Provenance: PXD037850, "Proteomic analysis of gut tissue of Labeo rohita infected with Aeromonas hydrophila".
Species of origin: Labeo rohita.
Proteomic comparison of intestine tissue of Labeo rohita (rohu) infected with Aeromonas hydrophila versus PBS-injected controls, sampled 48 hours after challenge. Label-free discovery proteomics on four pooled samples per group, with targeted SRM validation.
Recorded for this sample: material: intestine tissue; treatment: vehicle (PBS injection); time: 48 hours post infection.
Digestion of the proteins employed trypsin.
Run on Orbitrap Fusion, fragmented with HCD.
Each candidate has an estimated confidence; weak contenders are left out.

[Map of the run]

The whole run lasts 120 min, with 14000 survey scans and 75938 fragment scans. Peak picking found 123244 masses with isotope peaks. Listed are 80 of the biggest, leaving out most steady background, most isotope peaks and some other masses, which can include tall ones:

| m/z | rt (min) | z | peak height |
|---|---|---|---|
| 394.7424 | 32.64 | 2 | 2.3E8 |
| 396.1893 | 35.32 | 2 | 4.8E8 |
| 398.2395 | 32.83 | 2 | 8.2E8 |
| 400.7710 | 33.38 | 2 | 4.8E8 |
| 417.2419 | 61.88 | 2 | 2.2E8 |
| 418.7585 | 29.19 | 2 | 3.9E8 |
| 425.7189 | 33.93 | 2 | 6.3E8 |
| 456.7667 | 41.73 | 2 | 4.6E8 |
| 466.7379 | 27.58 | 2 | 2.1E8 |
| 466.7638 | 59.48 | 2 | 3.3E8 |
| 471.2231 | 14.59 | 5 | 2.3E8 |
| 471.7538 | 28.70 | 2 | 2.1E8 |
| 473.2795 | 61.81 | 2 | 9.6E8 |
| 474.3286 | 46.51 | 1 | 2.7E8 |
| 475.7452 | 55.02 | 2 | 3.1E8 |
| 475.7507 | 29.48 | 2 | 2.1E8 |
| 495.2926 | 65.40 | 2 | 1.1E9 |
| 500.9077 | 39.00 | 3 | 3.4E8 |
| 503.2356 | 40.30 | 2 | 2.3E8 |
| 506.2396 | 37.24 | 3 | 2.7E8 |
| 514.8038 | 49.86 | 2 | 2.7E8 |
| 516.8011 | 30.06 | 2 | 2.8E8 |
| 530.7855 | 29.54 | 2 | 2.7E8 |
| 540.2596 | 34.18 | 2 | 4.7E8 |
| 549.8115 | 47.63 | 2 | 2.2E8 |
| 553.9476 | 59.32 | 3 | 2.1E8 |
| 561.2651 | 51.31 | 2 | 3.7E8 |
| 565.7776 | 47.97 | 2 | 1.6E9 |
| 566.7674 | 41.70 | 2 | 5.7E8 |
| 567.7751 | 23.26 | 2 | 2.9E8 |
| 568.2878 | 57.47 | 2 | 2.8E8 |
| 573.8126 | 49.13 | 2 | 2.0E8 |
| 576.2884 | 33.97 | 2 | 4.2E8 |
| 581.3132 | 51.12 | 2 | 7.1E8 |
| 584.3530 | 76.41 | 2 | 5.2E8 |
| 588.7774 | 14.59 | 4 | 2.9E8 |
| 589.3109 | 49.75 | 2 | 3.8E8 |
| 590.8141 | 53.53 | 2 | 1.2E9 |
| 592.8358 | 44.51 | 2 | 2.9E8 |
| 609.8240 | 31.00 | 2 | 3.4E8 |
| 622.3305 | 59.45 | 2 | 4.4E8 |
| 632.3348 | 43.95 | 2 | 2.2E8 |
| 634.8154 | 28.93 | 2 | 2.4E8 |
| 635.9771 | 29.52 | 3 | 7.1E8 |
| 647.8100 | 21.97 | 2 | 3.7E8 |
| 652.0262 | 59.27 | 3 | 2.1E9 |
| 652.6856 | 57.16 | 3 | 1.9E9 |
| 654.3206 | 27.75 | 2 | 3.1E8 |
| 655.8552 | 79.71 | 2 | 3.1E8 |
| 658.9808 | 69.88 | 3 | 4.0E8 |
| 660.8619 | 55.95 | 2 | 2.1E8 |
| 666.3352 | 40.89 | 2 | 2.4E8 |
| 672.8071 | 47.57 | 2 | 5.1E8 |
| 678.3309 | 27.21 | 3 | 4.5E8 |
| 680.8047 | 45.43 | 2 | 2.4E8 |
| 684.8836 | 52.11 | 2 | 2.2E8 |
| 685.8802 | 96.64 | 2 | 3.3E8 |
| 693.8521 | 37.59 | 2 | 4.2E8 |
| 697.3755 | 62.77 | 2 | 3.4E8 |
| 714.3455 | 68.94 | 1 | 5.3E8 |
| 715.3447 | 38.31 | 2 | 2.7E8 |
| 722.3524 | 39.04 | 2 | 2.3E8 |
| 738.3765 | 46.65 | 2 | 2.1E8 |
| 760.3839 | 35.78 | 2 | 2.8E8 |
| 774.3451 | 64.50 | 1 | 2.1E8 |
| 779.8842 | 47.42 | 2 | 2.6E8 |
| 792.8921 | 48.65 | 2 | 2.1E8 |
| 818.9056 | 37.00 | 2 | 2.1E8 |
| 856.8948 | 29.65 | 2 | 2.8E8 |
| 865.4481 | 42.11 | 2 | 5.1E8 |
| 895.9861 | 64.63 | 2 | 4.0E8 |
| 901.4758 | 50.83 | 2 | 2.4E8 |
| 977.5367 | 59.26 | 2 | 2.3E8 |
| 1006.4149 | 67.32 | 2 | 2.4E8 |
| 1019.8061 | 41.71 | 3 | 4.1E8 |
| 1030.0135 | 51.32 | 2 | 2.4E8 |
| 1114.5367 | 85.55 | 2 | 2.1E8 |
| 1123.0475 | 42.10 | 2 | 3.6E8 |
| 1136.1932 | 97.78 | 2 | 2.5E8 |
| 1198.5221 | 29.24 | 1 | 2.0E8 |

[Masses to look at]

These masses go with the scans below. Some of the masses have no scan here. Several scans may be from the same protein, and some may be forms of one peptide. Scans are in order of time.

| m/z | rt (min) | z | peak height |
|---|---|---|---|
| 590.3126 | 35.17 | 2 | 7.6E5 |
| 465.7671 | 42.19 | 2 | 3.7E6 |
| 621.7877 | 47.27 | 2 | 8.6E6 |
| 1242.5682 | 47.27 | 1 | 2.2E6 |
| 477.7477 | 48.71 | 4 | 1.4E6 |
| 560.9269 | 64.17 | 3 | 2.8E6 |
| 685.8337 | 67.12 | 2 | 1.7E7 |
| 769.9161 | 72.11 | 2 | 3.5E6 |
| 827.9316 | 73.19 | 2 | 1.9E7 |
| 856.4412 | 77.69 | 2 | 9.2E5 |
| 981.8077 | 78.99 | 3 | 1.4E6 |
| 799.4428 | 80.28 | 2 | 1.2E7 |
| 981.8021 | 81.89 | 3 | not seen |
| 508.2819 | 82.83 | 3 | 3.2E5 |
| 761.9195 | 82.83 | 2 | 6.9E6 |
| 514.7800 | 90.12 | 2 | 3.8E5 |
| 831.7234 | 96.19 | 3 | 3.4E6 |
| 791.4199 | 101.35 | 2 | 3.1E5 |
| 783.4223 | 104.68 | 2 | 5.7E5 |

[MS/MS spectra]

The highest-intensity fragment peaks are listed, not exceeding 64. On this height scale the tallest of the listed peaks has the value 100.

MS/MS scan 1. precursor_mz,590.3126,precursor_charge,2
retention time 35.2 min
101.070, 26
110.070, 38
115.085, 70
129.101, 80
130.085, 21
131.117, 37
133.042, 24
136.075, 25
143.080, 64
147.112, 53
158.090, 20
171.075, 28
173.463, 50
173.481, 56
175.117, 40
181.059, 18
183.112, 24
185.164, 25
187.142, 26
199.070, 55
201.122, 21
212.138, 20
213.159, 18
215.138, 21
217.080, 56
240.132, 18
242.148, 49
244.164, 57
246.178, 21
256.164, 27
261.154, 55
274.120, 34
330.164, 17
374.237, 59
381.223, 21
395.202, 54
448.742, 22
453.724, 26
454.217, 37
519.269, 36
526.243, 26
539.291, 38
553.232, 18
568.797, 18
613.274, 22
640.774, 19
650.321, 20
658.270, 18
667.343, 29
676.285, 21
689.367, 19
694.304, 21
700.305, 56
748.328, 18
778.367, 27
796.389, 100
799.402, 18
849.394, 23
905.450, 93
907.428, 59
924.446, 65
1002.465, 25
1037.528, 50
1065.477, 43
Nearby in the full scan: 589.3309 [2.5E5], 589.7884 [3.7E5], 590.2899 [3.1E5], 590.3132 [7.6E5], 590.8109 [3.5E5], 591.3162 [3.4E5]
Candidate: (carb)-VLQEQGTHPK (fairly high, 90%)
Matched peaks: 796.39: y7, 129.10: y1-H2O, 115.09: a1, 924.45: y8, 143.08: b1, 907.43: y8-NH3, 244.16: y2, 147.11: y1, 1037.53: y9, 110.07: imm. H, 539.29: y5, 454.22: y8-NH3++, 519.27: y9++, 667.34: y6, 256.16: b2, 453.72: y8-H2O++, 101.07: imm. Q, 381.22: y3, 130.09: y1-NH3, 650.32: y6-NH3

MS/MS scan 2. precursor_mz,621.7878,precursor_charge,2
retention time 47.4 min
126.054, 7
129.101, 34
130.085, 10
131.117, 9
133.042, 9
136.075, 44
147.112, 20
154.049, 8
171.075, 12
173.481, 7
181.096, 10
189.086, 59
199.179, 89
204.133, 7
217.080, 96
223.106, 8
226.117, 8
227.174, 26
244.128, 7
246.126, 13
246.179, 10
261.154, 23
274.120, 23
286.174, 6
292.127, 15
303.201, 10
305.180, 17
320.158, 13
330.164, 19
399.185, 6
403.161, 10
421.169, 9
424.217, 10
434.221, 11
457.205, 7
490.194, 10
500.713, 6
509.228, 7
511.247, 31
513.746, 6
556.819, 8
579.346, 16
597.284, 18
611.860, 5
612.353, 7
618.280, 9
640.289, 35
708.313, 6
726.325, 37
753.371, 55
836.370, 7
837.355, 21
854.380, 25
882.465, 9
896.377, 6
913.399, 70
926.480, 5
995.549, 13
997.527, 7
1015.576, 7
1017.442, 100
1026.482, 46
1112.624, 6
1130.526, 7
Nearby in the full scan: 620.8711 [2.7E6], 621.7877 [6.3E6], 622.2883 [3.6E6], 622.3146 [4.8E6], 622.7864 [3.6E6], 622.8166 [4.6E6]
Candidate: SELC(cam)LESYNK (high, 99%)
Matched peaks: 217.08: b2, 913.40: y7, 189.09: a2, 753.37: y6, 1026.48: y8, 136.08: imm. Y, 640.29: y5, 129.10: y1-H2O, 511.25: y4, 274.12: internal LC(cam), 261.15: y2, 147.11: y1, 330.16: b3, 246.13: internal LC(cam)-CO, 490.19: b4, 130.09: y1-NH3, 403.16: internal ELC(cam), 424.22: y3, 133.04: imm. C(cam), 457.21: y7++, 244.13: y2-NH3, 896.38: y7-NH3, 513.75: y8++
Further peaks fit a co-eluting peptide: LIYQEYETGK (2+, m/z 622.32): 204.13: y2, 227.17: b2, 305.18: y3, 434.22: y4, 597.28: y5, 726.33: y6, 854.38: y7, 1017.44: y8, 1130.53: y9

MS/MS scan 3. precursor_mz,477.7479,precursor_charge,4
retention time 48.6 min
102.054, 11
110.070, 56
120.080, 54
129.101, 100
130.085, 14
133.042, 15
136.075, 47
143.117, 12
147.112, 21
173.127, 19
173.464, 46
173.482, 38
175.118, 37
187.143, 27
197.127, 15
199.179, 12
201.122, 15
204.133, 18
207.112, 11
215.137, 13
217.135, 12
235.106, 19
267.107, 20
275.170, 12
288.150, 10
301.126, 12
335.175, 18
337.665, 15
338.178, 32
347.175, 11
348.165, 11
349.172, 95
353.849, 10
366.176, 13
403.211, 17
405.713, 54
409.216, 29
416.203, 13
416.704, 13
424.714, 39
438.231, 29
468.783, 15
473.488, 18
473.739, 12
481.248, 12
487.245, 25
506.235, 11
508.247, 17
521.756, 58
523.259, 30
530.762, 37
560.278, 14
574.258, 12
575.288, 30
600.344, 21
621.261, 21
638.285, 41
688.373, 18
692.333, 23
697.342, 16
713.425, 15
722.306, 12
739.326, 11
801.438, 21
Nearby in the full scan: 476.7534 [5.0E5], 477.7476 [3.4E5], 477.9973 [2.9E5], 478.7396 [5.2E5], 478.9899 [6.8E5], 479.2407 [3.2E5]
Candidate: KLKDEADFC(cam)IIHYAGK (fairly high, 90%)
Matched peaks: 129.10: y1-H2O, 110.07: imm. H, 120.08: imm. F, 136.08: imm. Y, 575.29: y5, 438.23: y4, 147.11: y1, 204.13: y2, 688.37: y6, 473.49: parent-NH3++++, 133.04: imm. C(cam), 130.09: y1-NH3, 275.17: y3, 481.25: y8++, 473.74: parent-NH3++++ 13C, 102.05: imm. E, 288.15: y5++

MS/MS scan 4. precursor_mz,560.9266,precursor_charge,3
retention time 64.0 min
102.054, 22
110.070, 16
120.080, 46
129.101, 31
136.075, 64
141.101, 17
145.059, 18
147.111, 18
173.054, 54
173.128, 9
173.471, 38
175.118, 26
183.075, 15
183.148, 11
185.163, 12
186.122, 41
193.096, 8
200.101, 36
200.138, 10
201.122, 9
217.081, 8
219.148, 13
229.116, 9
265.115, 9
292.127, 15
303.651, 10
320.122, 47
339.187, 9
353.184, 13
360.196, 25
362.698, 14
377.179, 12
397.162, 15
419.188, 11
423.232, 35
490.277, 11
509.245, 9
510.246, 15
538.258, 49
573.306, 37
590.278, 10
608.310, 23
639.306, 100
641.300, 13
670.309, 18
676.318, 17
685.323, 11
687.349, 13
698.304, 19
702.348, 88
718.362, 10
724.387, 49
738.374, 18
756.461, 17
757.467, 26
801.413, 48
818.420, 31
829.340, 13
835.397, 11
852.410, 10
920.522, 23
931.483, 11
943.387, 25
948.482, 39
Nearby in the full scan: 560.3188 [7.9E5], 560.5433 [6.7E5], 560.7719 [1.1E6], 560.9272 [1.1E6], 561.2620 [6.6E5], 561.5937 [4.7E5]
Candidate: VC(cam)HLMGMNVTDFTR (high, 99%)
Matched peaks: 639.31: y5, 538.26: y4, 120.08: imm. F, 423.23: y3, 175.12: y1, 943.39: b8, 698.30: b6, 670.31: a6, 738.37: y6, 110.07: imm. H, 397.16: b3, 510.25: b4, 829.34: b7, 852.41: y7

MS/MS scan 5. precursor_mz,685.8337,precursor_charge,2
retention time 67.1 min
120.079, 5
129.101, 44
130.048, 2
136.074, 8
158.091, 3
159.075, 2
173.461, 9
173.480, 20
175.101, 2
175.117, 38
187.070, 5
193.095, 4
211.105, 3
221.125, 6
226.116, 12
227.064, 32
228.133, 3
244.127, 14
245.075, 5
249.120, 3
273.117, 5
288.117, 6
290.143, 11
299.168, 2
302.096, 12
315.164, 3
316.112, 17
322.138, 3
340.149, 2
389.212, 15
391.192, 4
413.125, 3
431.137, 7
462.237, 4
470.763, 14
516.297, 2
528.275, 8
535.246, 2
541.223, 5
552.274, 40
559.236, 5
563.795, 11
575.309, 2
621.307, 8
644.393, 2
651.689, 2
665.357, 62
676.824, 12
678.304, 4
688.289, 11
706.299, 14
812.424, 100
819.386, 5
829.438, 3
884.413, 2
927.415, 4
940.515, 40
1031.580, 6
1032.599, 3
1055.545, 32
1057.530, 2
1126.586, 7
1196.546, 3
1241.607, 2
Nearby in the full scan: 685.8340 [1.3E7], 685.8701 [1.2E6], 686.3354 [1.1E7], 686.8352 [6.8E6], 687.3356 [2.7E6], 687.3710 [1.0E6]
Candidate: (ac)-SDADKFLYVDR (high, 99%)
Matched peaks: 812.42: y6, 665.36: y5, 552.27: y4, 940.52: y7, 175.12: y1, 1055.55: y8, 227.06: b2-H2O, 316.11: b3, 389.21: y3, 244.13: internal DK, 706.30: b6, 470.76: y7++, 302.10: internal DAD, 676.82: parent-H2O++, 563.80: y9++, 290.14: y2, 688.29: b6-H2O, 621.31: y10++, 528.28: y8++, 136.07: imm. Y, 1126.59: y9, 431.14: b4, 288.12: a3, 541.22: b5-H2O, 245.08: b2, 819.39: b7, 273.12: y2-NH3, 120.08: imm. F, 187.07: internal DA, 559.24: b5, 391.19: internal DKF, 678.30: a6, 1196.55: b10, 158.09: y1-NH3, 315.16: internal ADK, 413.13: b4-H2O, 1241.61: y10, 130.05: b1, 535.25: y4-NH3, 159.08: internal DA-CO

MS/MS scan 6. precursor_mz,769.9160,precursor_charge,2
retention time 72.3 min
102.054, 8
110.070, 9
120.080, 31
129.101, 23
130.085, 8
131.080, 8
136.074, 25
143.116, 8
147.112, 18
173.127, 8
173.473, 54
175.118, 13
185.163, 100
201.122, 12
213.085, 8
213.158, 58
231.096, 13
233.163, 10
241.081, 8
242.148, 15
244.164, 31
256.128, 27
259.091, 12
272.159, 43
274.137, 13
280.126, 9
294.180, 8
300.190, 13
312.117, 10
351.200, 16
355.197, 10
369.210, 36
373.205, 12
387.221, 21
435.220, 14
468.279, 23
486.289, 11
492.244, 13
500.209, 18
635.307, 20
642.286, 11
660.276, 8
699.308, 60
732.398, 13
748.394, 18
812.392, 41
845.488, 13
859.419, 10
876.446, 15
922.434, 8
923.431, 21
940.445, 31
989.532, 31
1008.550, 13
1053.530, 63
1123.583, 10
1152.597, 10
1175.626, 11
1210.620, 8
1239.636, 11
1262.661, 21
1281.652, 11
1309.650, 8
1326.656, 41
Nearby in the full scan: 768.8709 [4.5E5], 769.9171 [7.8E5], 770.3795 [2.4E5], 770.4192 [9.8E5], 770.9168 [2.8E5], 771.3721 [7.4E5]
Candidate: VISSVLQLGNM(ox)SFK (high, 99%)
Matched peaks: 185.16: a2, 1053.53: y9, 699.31: y6, 213.16: b2, 812.39: y7, 1326.66: y12, 369.21: b4-H2O, 120.08: imm. F, 989.53: y9-CH4SO, 940.45: y8, 256.13: internal SSV-H2O, 129.10: y1-H2O, 468.28: b5-H2O, 923.43: y8-NH3, 1262.66: y12-CH4SO, 387.22: b4, 635.31: y6-CH4SO, 147.11: y1, 748.39: y7-CH4SO, 876.45: y8-CH4SO, 242.15: internal LQ, 274.14: internal SSV, 300.19: b3, 201.12: internal IS, 486.29: b5, 1175.63: y11-CH4SO, 1239.64: y11, 642.29: y5, 1152.60: y10, 922.43: y8-H2O, 294.18: y2, 1309.65: y12-NH3, 130.09: y1-NH3, 173.13: internal IS-CO
Further peaks fit a co-eluting peptide: EEASDYLELETIK (2+, m/z 770.38): 259.09: b2, 845.49: y7, 1008.55: y8, 1123.58: y9, 1210.62: y10, 1281.65: y11

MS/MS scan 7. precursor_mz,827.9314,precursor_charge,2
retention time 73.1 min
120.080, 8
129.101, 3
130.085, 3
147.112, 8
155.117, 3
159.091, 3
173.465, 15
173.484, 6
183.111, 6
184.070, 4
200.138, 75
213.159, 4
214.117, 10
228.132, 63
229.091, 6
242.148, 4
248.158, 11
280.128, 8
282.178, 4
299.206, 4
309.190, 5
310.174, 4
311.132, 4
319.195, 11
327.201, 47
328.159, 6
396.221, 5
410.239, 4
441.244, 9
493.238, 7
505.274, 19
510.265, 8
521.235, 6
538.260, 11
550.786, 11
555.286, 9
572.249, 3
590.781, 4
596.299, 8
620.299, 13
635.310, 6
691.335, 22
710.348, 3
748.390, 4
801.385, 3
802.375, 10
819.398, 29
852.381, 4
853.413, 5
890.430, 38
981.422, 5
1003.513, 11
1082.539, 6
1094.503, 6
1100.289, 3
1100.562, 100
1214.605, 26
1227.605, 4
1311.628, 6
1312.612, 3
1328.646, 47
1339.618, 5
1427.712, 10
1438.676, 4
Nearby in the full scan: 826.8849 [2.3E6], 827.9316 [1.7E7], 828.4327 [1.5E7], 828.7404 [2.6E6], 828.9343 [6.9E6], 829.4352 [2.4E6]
Candidate: NLVNNPLAQADWATK (high, 99%)
Matched peaks: 1100.56: y10, 200.14: a2, 228.13: b2, 327.20: b3, 1328.65: y12, 890.43: y8, 819.40: y7, 1214.61: y11, 691.34: y6, 505.27: y4, 620.30: y5, 248.16: y2, 1003.51: y9, 550.79: y10++, 319.20: y3, 538.26: b5-NH3, 1427.71: y13, 214.12: internal VN, 802.38: y7-NH3, 555.29: b5, 441.24: b4, 147.11: y1, 596.30: internal PLAQAD, 328.16: internal VNN, 229.09: internal NN, 1311.63: y12-NH3, 635.31: b6-NH3, 396.22: internal NPLA, 309.19: b3-H2O, 213.16: internal LV, 299.21: a3, 410.24: internal PLAQ, 748.39: b7-NH3, 282.18: internal PLA, 310.17: b3-NH3, 801.39: y7-H2O, 129.10: y1-H2O, 159.09: imm. W, 130.09: y1-NH3

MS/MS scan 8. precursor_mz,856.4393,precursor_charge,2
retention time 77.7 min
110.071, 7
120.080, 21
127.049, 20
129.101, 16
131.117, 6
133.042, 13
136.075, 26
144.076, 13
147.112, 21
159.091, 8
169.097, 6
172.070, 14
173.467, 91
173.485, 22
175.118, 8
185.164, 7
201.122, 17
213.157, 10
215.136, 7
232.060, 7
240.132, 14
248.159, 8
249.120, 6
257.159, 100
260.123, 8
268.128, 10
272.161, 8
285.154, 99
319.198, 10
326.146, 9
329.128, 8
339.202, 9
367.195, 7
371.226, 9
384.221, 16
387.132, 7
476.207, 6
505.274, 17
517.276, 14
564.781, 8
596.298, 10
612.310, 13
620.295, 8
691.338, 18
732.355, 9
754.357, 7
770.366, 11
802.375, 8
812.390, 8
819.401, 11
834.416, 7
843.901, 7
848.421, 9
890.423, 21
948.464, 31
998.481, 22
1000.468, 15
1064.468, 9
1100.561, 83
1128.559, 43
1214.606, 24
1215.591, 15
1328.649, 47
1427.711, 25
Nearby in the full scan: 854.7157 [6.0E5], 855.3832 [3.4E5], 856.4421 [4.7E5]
Against scan 7, the neutral mass is about 57.02 Da heavier. Shared peaks include that scan's y5, y6, y7, y8, y10, y11, y12 and y13. Shifted by that mass: that scan's b2 to 285.15, b3 to 384.22, b5 to 612.31.
Candidate: (cam)-NLVNNPLAQADWATK (fairly high, 85%)
Matched peaks: 257.16: a2, 285.15: b2, 1100.56: y10, 1328.65: y12, 1427.71: y13, 1214.61: y11, 147.11: y1, 890.42: y8, 691.34: y6, 505.27: y4, 384.22: b3, 129.10: y1-H2O, 172.07: b1, 612.31: b5, 144.08: a1, 819.40: y7, 213.16: internal LV, 268.13: b2-NH3, 596.30: internal PLAQAD, 319.20: y3, 326.15: internal NNP, 159.09: imm. W, 620.30: y5, 802.38: y7-NH3, 248.16: y2, 367.20: b3-NH3, 185.16: internal LV-CO

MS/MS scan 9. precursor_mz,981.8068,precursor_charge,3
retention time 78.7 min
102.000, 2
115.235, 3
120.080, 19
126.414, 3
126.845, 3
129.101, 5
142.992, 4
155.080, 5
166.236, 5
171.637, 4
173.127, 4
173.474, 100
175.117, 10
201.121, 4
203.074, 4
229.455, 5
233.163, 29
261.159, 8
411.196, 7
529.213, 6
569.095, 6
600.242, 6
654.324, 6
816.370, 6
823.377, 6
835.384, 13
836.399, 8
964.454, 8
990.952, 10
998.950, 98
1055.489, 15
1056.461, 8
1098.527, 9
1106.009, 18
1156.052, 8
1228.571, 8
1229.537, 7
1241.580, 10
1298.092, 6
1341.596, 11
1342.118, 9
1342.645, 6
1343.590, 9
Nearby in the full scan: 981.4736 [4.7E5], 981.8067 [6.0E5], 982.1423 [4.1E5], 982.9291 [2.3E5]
Candidate: FLSNGNVTIPGQQDKDMYVETVEAMR with an M+1 precursor (medium, 80%); FLSN(deam)GNVTIPGQQDKDMYVETVEAMR (very low, 5%)
Either deamidation, or the instrument picked a heavier isotope.
Matched peaks for the first candidate: 998.95: y17++, 233.16: a2, 120.08: imm. F, 1106.01: y19++, 1055.49: y18++, 835.38: y7, 1341.60: y24++, 175.12: y1, 1343.59: y11, 1228.57: y10, 261.16: b2, 411.20: internal PGQQ, 1298.09: y23++, 816.37: b8-NH3, 155.08: internal PG, 173.13: internal LS-CO, 201.12: internal LS

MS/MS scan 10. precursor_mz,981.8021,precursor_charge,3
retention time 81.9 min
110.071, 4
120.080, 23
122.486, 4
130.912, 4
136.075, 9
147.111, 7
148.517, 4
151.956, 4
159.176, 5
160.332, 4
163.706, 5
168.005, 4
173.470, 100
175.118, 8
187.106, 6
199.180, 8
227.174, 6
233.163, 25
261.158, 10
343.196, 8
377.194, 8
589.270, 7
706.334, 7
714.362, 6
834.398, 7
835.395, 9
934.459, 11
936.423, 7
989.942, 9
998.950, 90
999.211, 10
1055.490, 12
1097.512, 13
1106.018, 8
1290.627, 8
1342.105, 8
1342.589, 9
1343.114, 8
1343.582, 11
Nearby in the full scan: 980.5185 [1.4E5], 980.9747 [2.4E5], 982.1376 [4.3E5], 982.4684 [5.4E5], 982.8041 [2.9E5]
Candidate: FLSN(deam)GNVTIPGQQDKDMYVETVEAMR (medium, 75%); FLSNGN(deam)VTIPGQQDKDMYVETVEAMR (very low, 15%)
Matched peaks for the first candidate: 998.95: y17++, 233.16: a2, 120.08: imm. F, 1097.51: y9, 1055.49: y18++, 1343.58: y11, 934.46: y8, 261.16: b2, 835.40: y7, 136.08: imm. Y, 989.94: y17-H2O++, 1106.02: y19++, 377.19: y3, 1342.11: y24++, 175.12: y1, 834.40: b8

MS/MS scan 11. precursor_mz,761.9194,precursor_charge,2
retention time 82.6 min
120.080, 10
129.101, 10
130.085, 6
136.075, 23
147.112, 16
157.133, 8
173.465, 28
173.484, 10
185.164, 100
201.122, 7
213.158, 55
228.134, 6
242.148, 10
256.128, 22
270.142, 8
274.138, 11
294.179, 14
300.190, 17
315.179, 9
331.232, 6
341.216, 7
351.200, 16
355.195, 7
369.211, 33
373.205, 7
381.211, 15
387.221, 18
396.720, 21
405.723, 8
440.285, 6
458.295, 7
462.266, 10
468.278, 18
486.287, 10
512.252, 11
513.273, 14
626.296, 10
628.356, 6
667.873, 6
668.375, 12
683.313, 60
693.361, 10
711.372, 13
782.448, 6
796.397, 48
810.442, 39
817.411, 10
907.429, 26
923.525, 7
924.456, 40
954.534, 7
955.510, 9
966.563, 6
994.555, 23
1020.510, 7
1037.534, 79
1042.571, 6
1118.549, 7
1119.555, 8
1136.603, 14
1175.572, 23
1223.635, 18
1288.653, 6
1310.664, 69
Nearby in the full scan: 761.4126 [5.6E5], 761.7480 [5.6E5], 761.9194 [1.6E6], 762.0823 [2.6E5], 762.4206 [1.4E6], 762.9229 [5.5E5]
Compared with scan 6, the neutral mass is about 15.99 Da lighter. Recurring here: that scan's b2, b3, b4, b5, y1 and y2. Moved by the same mass: scan 6's y5 to 626.30, y6 to 683.31, y7 to 796.40, y8 to 924.46, y9 to 1037.53.
Candidate: VISSVLQLGNMSFK (high, 99%)
Matched peaks: 185.16: a2, 1037.53: y9, 1310.66: y12, 683.31: y6, 213.16: b2, 796.40: y7, 924.46: y8, 369.21: b4-H2O, 907.43: y8-NH3, 994.56: b10-NH3, 256.13: internal SSV-H2O, 468.28: b5-H2O, 387.22: b4, 1223.64: y11, 300.19: b3, 147.11: y1, 381.21: y3, 1136.60: y10, 294.18: y2, 512.25: y4, 274.14: internal SSV, 242.15: internal LQ, 626.30: y5, 129.10: y1-H2O, 120.08: imm. F, 486.29: b5, 458.30: a5, 201.12: internal IS, 341.22: internal VLQ, 1020.51: y9-NH3, 130.09: y1-NH3
Further peaks fit a co-eluting peptide: RAEGVPTVIAIGSDVDEEILAK (3+, m/z 761.41): 331.23: y3, 513.27: b5, 711.37: b7, 810.44: b8, 923.53: b9, 1118.55: y10, 1175.57: y11, 1288.65: y12

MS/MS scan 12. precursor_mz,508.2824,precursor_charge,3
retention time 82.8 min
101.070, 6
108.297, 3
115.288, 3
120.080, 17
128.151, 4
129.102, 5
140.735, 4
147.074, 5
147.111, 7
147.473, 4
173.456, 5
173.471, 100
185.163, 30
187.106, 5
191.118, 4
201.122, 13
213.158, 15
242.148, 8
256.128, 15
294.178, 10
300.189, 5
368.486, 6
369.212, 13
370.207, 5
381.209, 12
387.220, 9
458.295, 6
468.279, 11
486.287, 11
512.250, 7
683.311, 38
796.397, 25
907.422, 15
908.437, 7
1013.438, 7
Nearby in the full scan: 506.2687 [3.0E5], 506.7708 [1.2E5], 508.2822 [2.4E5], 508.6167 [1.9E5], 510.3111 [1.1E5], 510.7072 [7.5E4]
Same neutral mass as scan 11, in a different charge state and at about the same time. Recurring here: scan 11's b4, b5, y1, y2, y3, y4, y6 and y7.
Candidate: VISSVLQLGNMSFK (high, 99%)
Matched peaks: 683.31: y6, 185.16: a2, 796.40: y7, 120.08: imm. F, 907.42: y8-NH3, 213.16: b2, 369.21: b4-H2O, 201.12: internal IS, 381.21: y3, 486.29: b5, 468.28: b5-H2O, 294.18: y2, 387.22: b4, 242.15: internal LQ, 512.25: y4, 147.11: y1, 458.30: a5, 101.07: imm. Q, 300.19: b3, 187.11: internal SV, 129.10: y1-H2O

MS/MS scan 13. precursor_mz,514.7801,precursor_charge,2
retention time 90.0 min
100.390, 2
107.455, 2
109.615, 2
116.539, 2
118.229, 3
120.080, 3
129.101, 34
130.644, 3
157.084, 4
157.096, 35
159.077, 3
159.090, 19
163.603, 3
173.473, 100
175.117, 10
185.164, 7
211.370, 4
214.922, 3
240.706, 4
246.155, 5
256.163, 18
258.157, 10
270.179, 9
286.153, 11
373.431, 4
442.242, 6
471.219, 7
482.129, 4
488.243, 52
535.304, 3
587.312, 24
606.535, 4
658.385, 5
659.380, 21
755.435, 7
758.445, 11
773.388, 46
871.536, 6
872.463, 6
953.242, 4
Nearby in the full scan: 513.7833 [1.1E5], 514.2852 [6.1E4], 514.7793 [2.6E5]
Candidate: (carb)-LVWVPSER (fairly high, 90%)
Matched peaks: 488.24: y4, 773.39: y6, 157.10: b1, 129.10: a1, 587.31: y5, 159.09: imm. W, 256.16: b2, 286.15: internal VW, 258.16: internal VW-CO, 175.12: y1, 471.22: y4-NH3, 442.24: b3, 872.46: y7

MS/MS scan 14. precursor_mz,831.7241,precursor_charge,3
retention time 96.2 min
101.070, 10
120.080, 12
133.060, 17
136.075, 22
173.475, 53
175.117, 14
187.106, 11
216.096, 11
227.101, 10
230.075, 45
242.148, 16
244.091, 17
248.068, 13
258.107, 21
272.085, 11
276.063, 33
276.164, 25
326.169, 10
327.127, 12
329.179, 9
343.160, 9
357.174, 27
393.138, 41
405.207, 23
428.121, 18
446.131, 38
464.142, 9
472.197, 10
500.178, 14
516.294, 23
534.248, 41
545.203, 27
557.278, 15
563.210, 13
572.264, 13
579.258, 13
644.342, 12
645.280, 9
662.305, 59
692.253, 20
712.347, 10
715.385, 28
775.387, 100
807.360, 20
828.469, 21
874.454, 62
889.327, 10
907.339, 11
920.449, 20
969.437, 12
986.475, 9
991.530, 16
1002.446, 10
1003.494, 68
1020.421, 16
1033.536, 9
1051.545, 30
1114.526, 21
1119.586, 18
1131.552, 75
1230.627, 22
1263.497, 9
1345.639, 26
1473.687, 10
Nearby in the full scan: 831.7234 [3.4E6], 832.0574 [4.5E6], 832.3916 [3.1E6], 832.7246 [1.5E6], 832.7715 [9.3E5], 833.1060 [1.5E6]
Candidate: DC(cam)STVESQLQDVQEVLQEETR (fairly high, 90%)
Matched peaks: 775.39: y6, 1131.55: y9, 1003.49: y8, 874.45: y7, 662.31: y5, 534.25: y4, 446.13: b4-H2O, 276.06: b2, 545.20: b5-H2O, 357.17: internal LQD, 1345.64: y11, 276.16: y2, 405.21: y3, 1230.63: y10, 1114.53: y9-NH3, 258.11: internal QE, 692.25: b6, 244.09: internal QD, 1020.42: b9, 242.15: internal QL, 557.28: y9-H2O++, 175.12: y1, 248.07: a2, 563.21: b5, 216.10: internal SQ, 907.34: b8, 101.07: imm. Q, 889.33: b8-H2O, 472.20: internal DVQE, 986.48: y8-NH3, 329.18: internal SQL, 343.16: internal QDV, 464.14: b4, 645.28: y5-NH3, 1263.50: b11
Further peaks fit a co-eluting peptide: DNYVPEVSALDQEIIEVDTDTK (3+, m/z 831.74): 230.08: b2, 393.14: b3, 579.26: y5, 920.45: y8, 1033.54: y9

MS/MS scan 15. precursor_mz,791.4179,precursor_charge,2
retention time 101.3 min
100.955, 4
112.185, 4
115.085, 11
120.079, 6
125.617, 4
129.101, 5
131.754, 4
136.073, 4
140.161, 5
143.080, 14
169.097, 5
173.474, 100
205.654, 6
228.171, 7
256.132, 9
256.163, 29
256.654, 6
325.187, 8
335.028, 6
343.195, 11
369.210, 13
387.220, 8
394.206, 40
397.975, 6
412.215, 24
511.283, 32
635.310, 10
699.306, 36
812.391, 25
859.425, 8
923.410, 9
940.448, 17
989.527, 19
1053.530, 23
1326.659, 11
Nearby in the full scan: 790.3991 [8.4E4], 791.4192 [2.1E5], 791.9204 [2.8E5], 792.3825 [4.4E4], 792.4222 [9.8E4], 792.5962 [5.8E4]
Compared with scan 6, the neutral mass is about 43.00 Da heavier. The peaks in common include that scan's y6, y7, y8, y9 and y12. Shifted by that mass: that scan's b2 to 256.16, b3 to 343.20.
Candidate: (carb)-VISSVLQLGNM(ox)SFK (fairly high, 90%)
Matched peaks: 699.31: y6, 511.28: b5-H2O, 256.16: b2, 812.39: y7, 412.22: b4-H2O, 1053.53: y9, 989.53: y9-CH4SO, 940.45: y8, 143.08: b1, 343.20: b3, 1326.66: y12, 115.09: a1, 635.31: y6-CH4SO, 387.22: internal ISSV, 325.19: b3-H2O, 228.17: a2, 120.08: imm. F, 129.10: y1-H2O

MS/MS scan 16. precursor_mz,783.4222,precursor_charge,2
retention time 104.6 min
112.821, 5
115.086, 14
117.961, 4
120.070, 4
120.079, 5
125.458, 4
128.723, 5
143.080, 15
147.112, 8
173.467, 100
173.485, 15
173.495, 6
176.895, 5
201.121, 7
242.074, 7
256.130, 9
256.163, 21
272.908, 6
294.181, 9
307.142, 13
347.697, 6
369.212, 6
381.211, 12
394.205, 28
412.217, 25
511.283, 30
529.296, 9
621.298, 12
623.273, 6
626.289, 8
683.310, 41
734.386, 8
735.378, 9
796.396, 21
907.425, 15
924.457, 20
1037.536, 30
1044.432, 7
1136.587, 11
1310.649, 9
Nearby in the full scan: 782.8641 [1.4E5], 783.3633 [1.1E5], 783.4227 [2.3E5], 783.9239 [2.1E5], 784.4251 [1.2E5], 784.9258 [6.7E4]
Compared with scan 15, this peptide measures about 15.99 Da lighter. Shared peaks include that scan's b1 and b2. Moved by the same mass: that scan's y6 to 683.31, y7 to 796.40, y8 to 924.46, y9 to 1037.54, y12 to 1310.65.
Candidate: (carb)-VISSVLQLGNMSFK (fairly high, 90%)
Matched peaks: 683.31: y6, 511.28: b5-H2O, 1037.54: y9, 412.22: b4-H2O, 796.40: y7, 256.16: b2, 924.46: y8, 143.08: b1, 907.43: y8-NH3, 115.09: a1, 381.21: y3, 1310.65: y12, 529.30: b5, 294.18: y2, 626.29: y5, 147.11: y1, 201.12: internal IS, 120.08: imm. F

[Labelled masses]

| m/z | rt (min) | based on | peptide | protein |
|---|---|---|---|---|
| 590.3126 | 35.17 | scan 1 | (carb)-VLQEQGTHPK | Myosin-9 (A0ABQ8MVL2) |
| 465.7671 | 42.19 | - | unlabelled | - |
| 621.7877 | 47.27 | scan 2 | SELC(cam)LESYNK | Myosin-9 (A0ABQ8MVL2) |
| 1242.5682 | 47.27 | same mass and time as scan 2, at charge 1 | SELC(cam)LESYNK | Myosin-9 (A0ABQ8MVL2) |
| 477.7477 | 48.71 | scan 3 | KLKDEADFC(cam)IIHYAGK | Myosin-9 (A0ABQ8MVL2) |
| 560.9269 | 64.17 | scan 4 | VC(cam)HLMGMNVTDFTR | Myosin-9 (A0ABQ8MVL2) |
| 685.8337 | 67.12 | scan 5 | (ac)-SDADKFLYVDR | Myosin-9 (A0ABQ8MVL2) |
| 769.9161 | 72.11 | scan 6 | VISSVLQLGNM(ox)SFK | Myosin-9 (A0ABQ8MVL2) |
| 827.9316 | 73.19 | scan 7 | NLVNNPLAQADWATK | Myosin-9 (A0ABQ8MVL2) |
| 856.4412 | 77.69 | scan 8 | (cam)-NLVNNPLAQADWATK | Myosin-9 (A0ABQ8MVL2) |
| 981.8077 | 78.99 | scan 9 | FLSNGNVTIPGQQDKDMYVETVEAMR with an M+1 precursor (uncertain) | Myosin-9 (A0ABQ8MVL2) |
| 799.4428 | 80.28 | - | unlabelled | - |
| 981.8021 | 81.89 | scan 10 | FLSN(deam)GNVTIPGQQDKDMYVETVEAMR (uncertain) | Myosin-9 (A0ABQ8MVL2) |
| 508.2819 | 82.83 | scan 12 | VISSVLQLGNMSFK | Myosin-9 (A0ABQ8MVL2) |
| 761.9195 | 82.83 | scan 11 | VISSVLQLGNMSFK | Myosin-9 (A0ABQ8MVL2) |
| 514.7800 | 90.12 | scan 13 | (carb)-LVWVPSER | Myosin-9 (A0ABQ8MVL2) |
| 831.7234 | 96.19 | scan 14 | DC(cam)STVESQLQDVQEVLQEETR | a variant or close relative of Myosin-9 (A0ABQ8MVL2) |
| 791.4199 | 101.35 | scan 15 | (carb)-VISSVLQLGNM(ox)SFK | Myosin-9 (A0ABQ8MVL2) |
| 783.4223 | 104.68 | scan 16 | (carb)-VISSVLQLGNMSFK | Myosin-9 (A0ABQ8MVL2) |

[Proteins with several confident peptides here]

- Scans 1, 2, 3, 4, 5, 6, 7, 8, 9, 10, 11, 12, 13, 14, 15 and 16: 10 peptides of Myosin-9 (H4Q32_027725, A0ABQ8MVL2) or of its close relatives.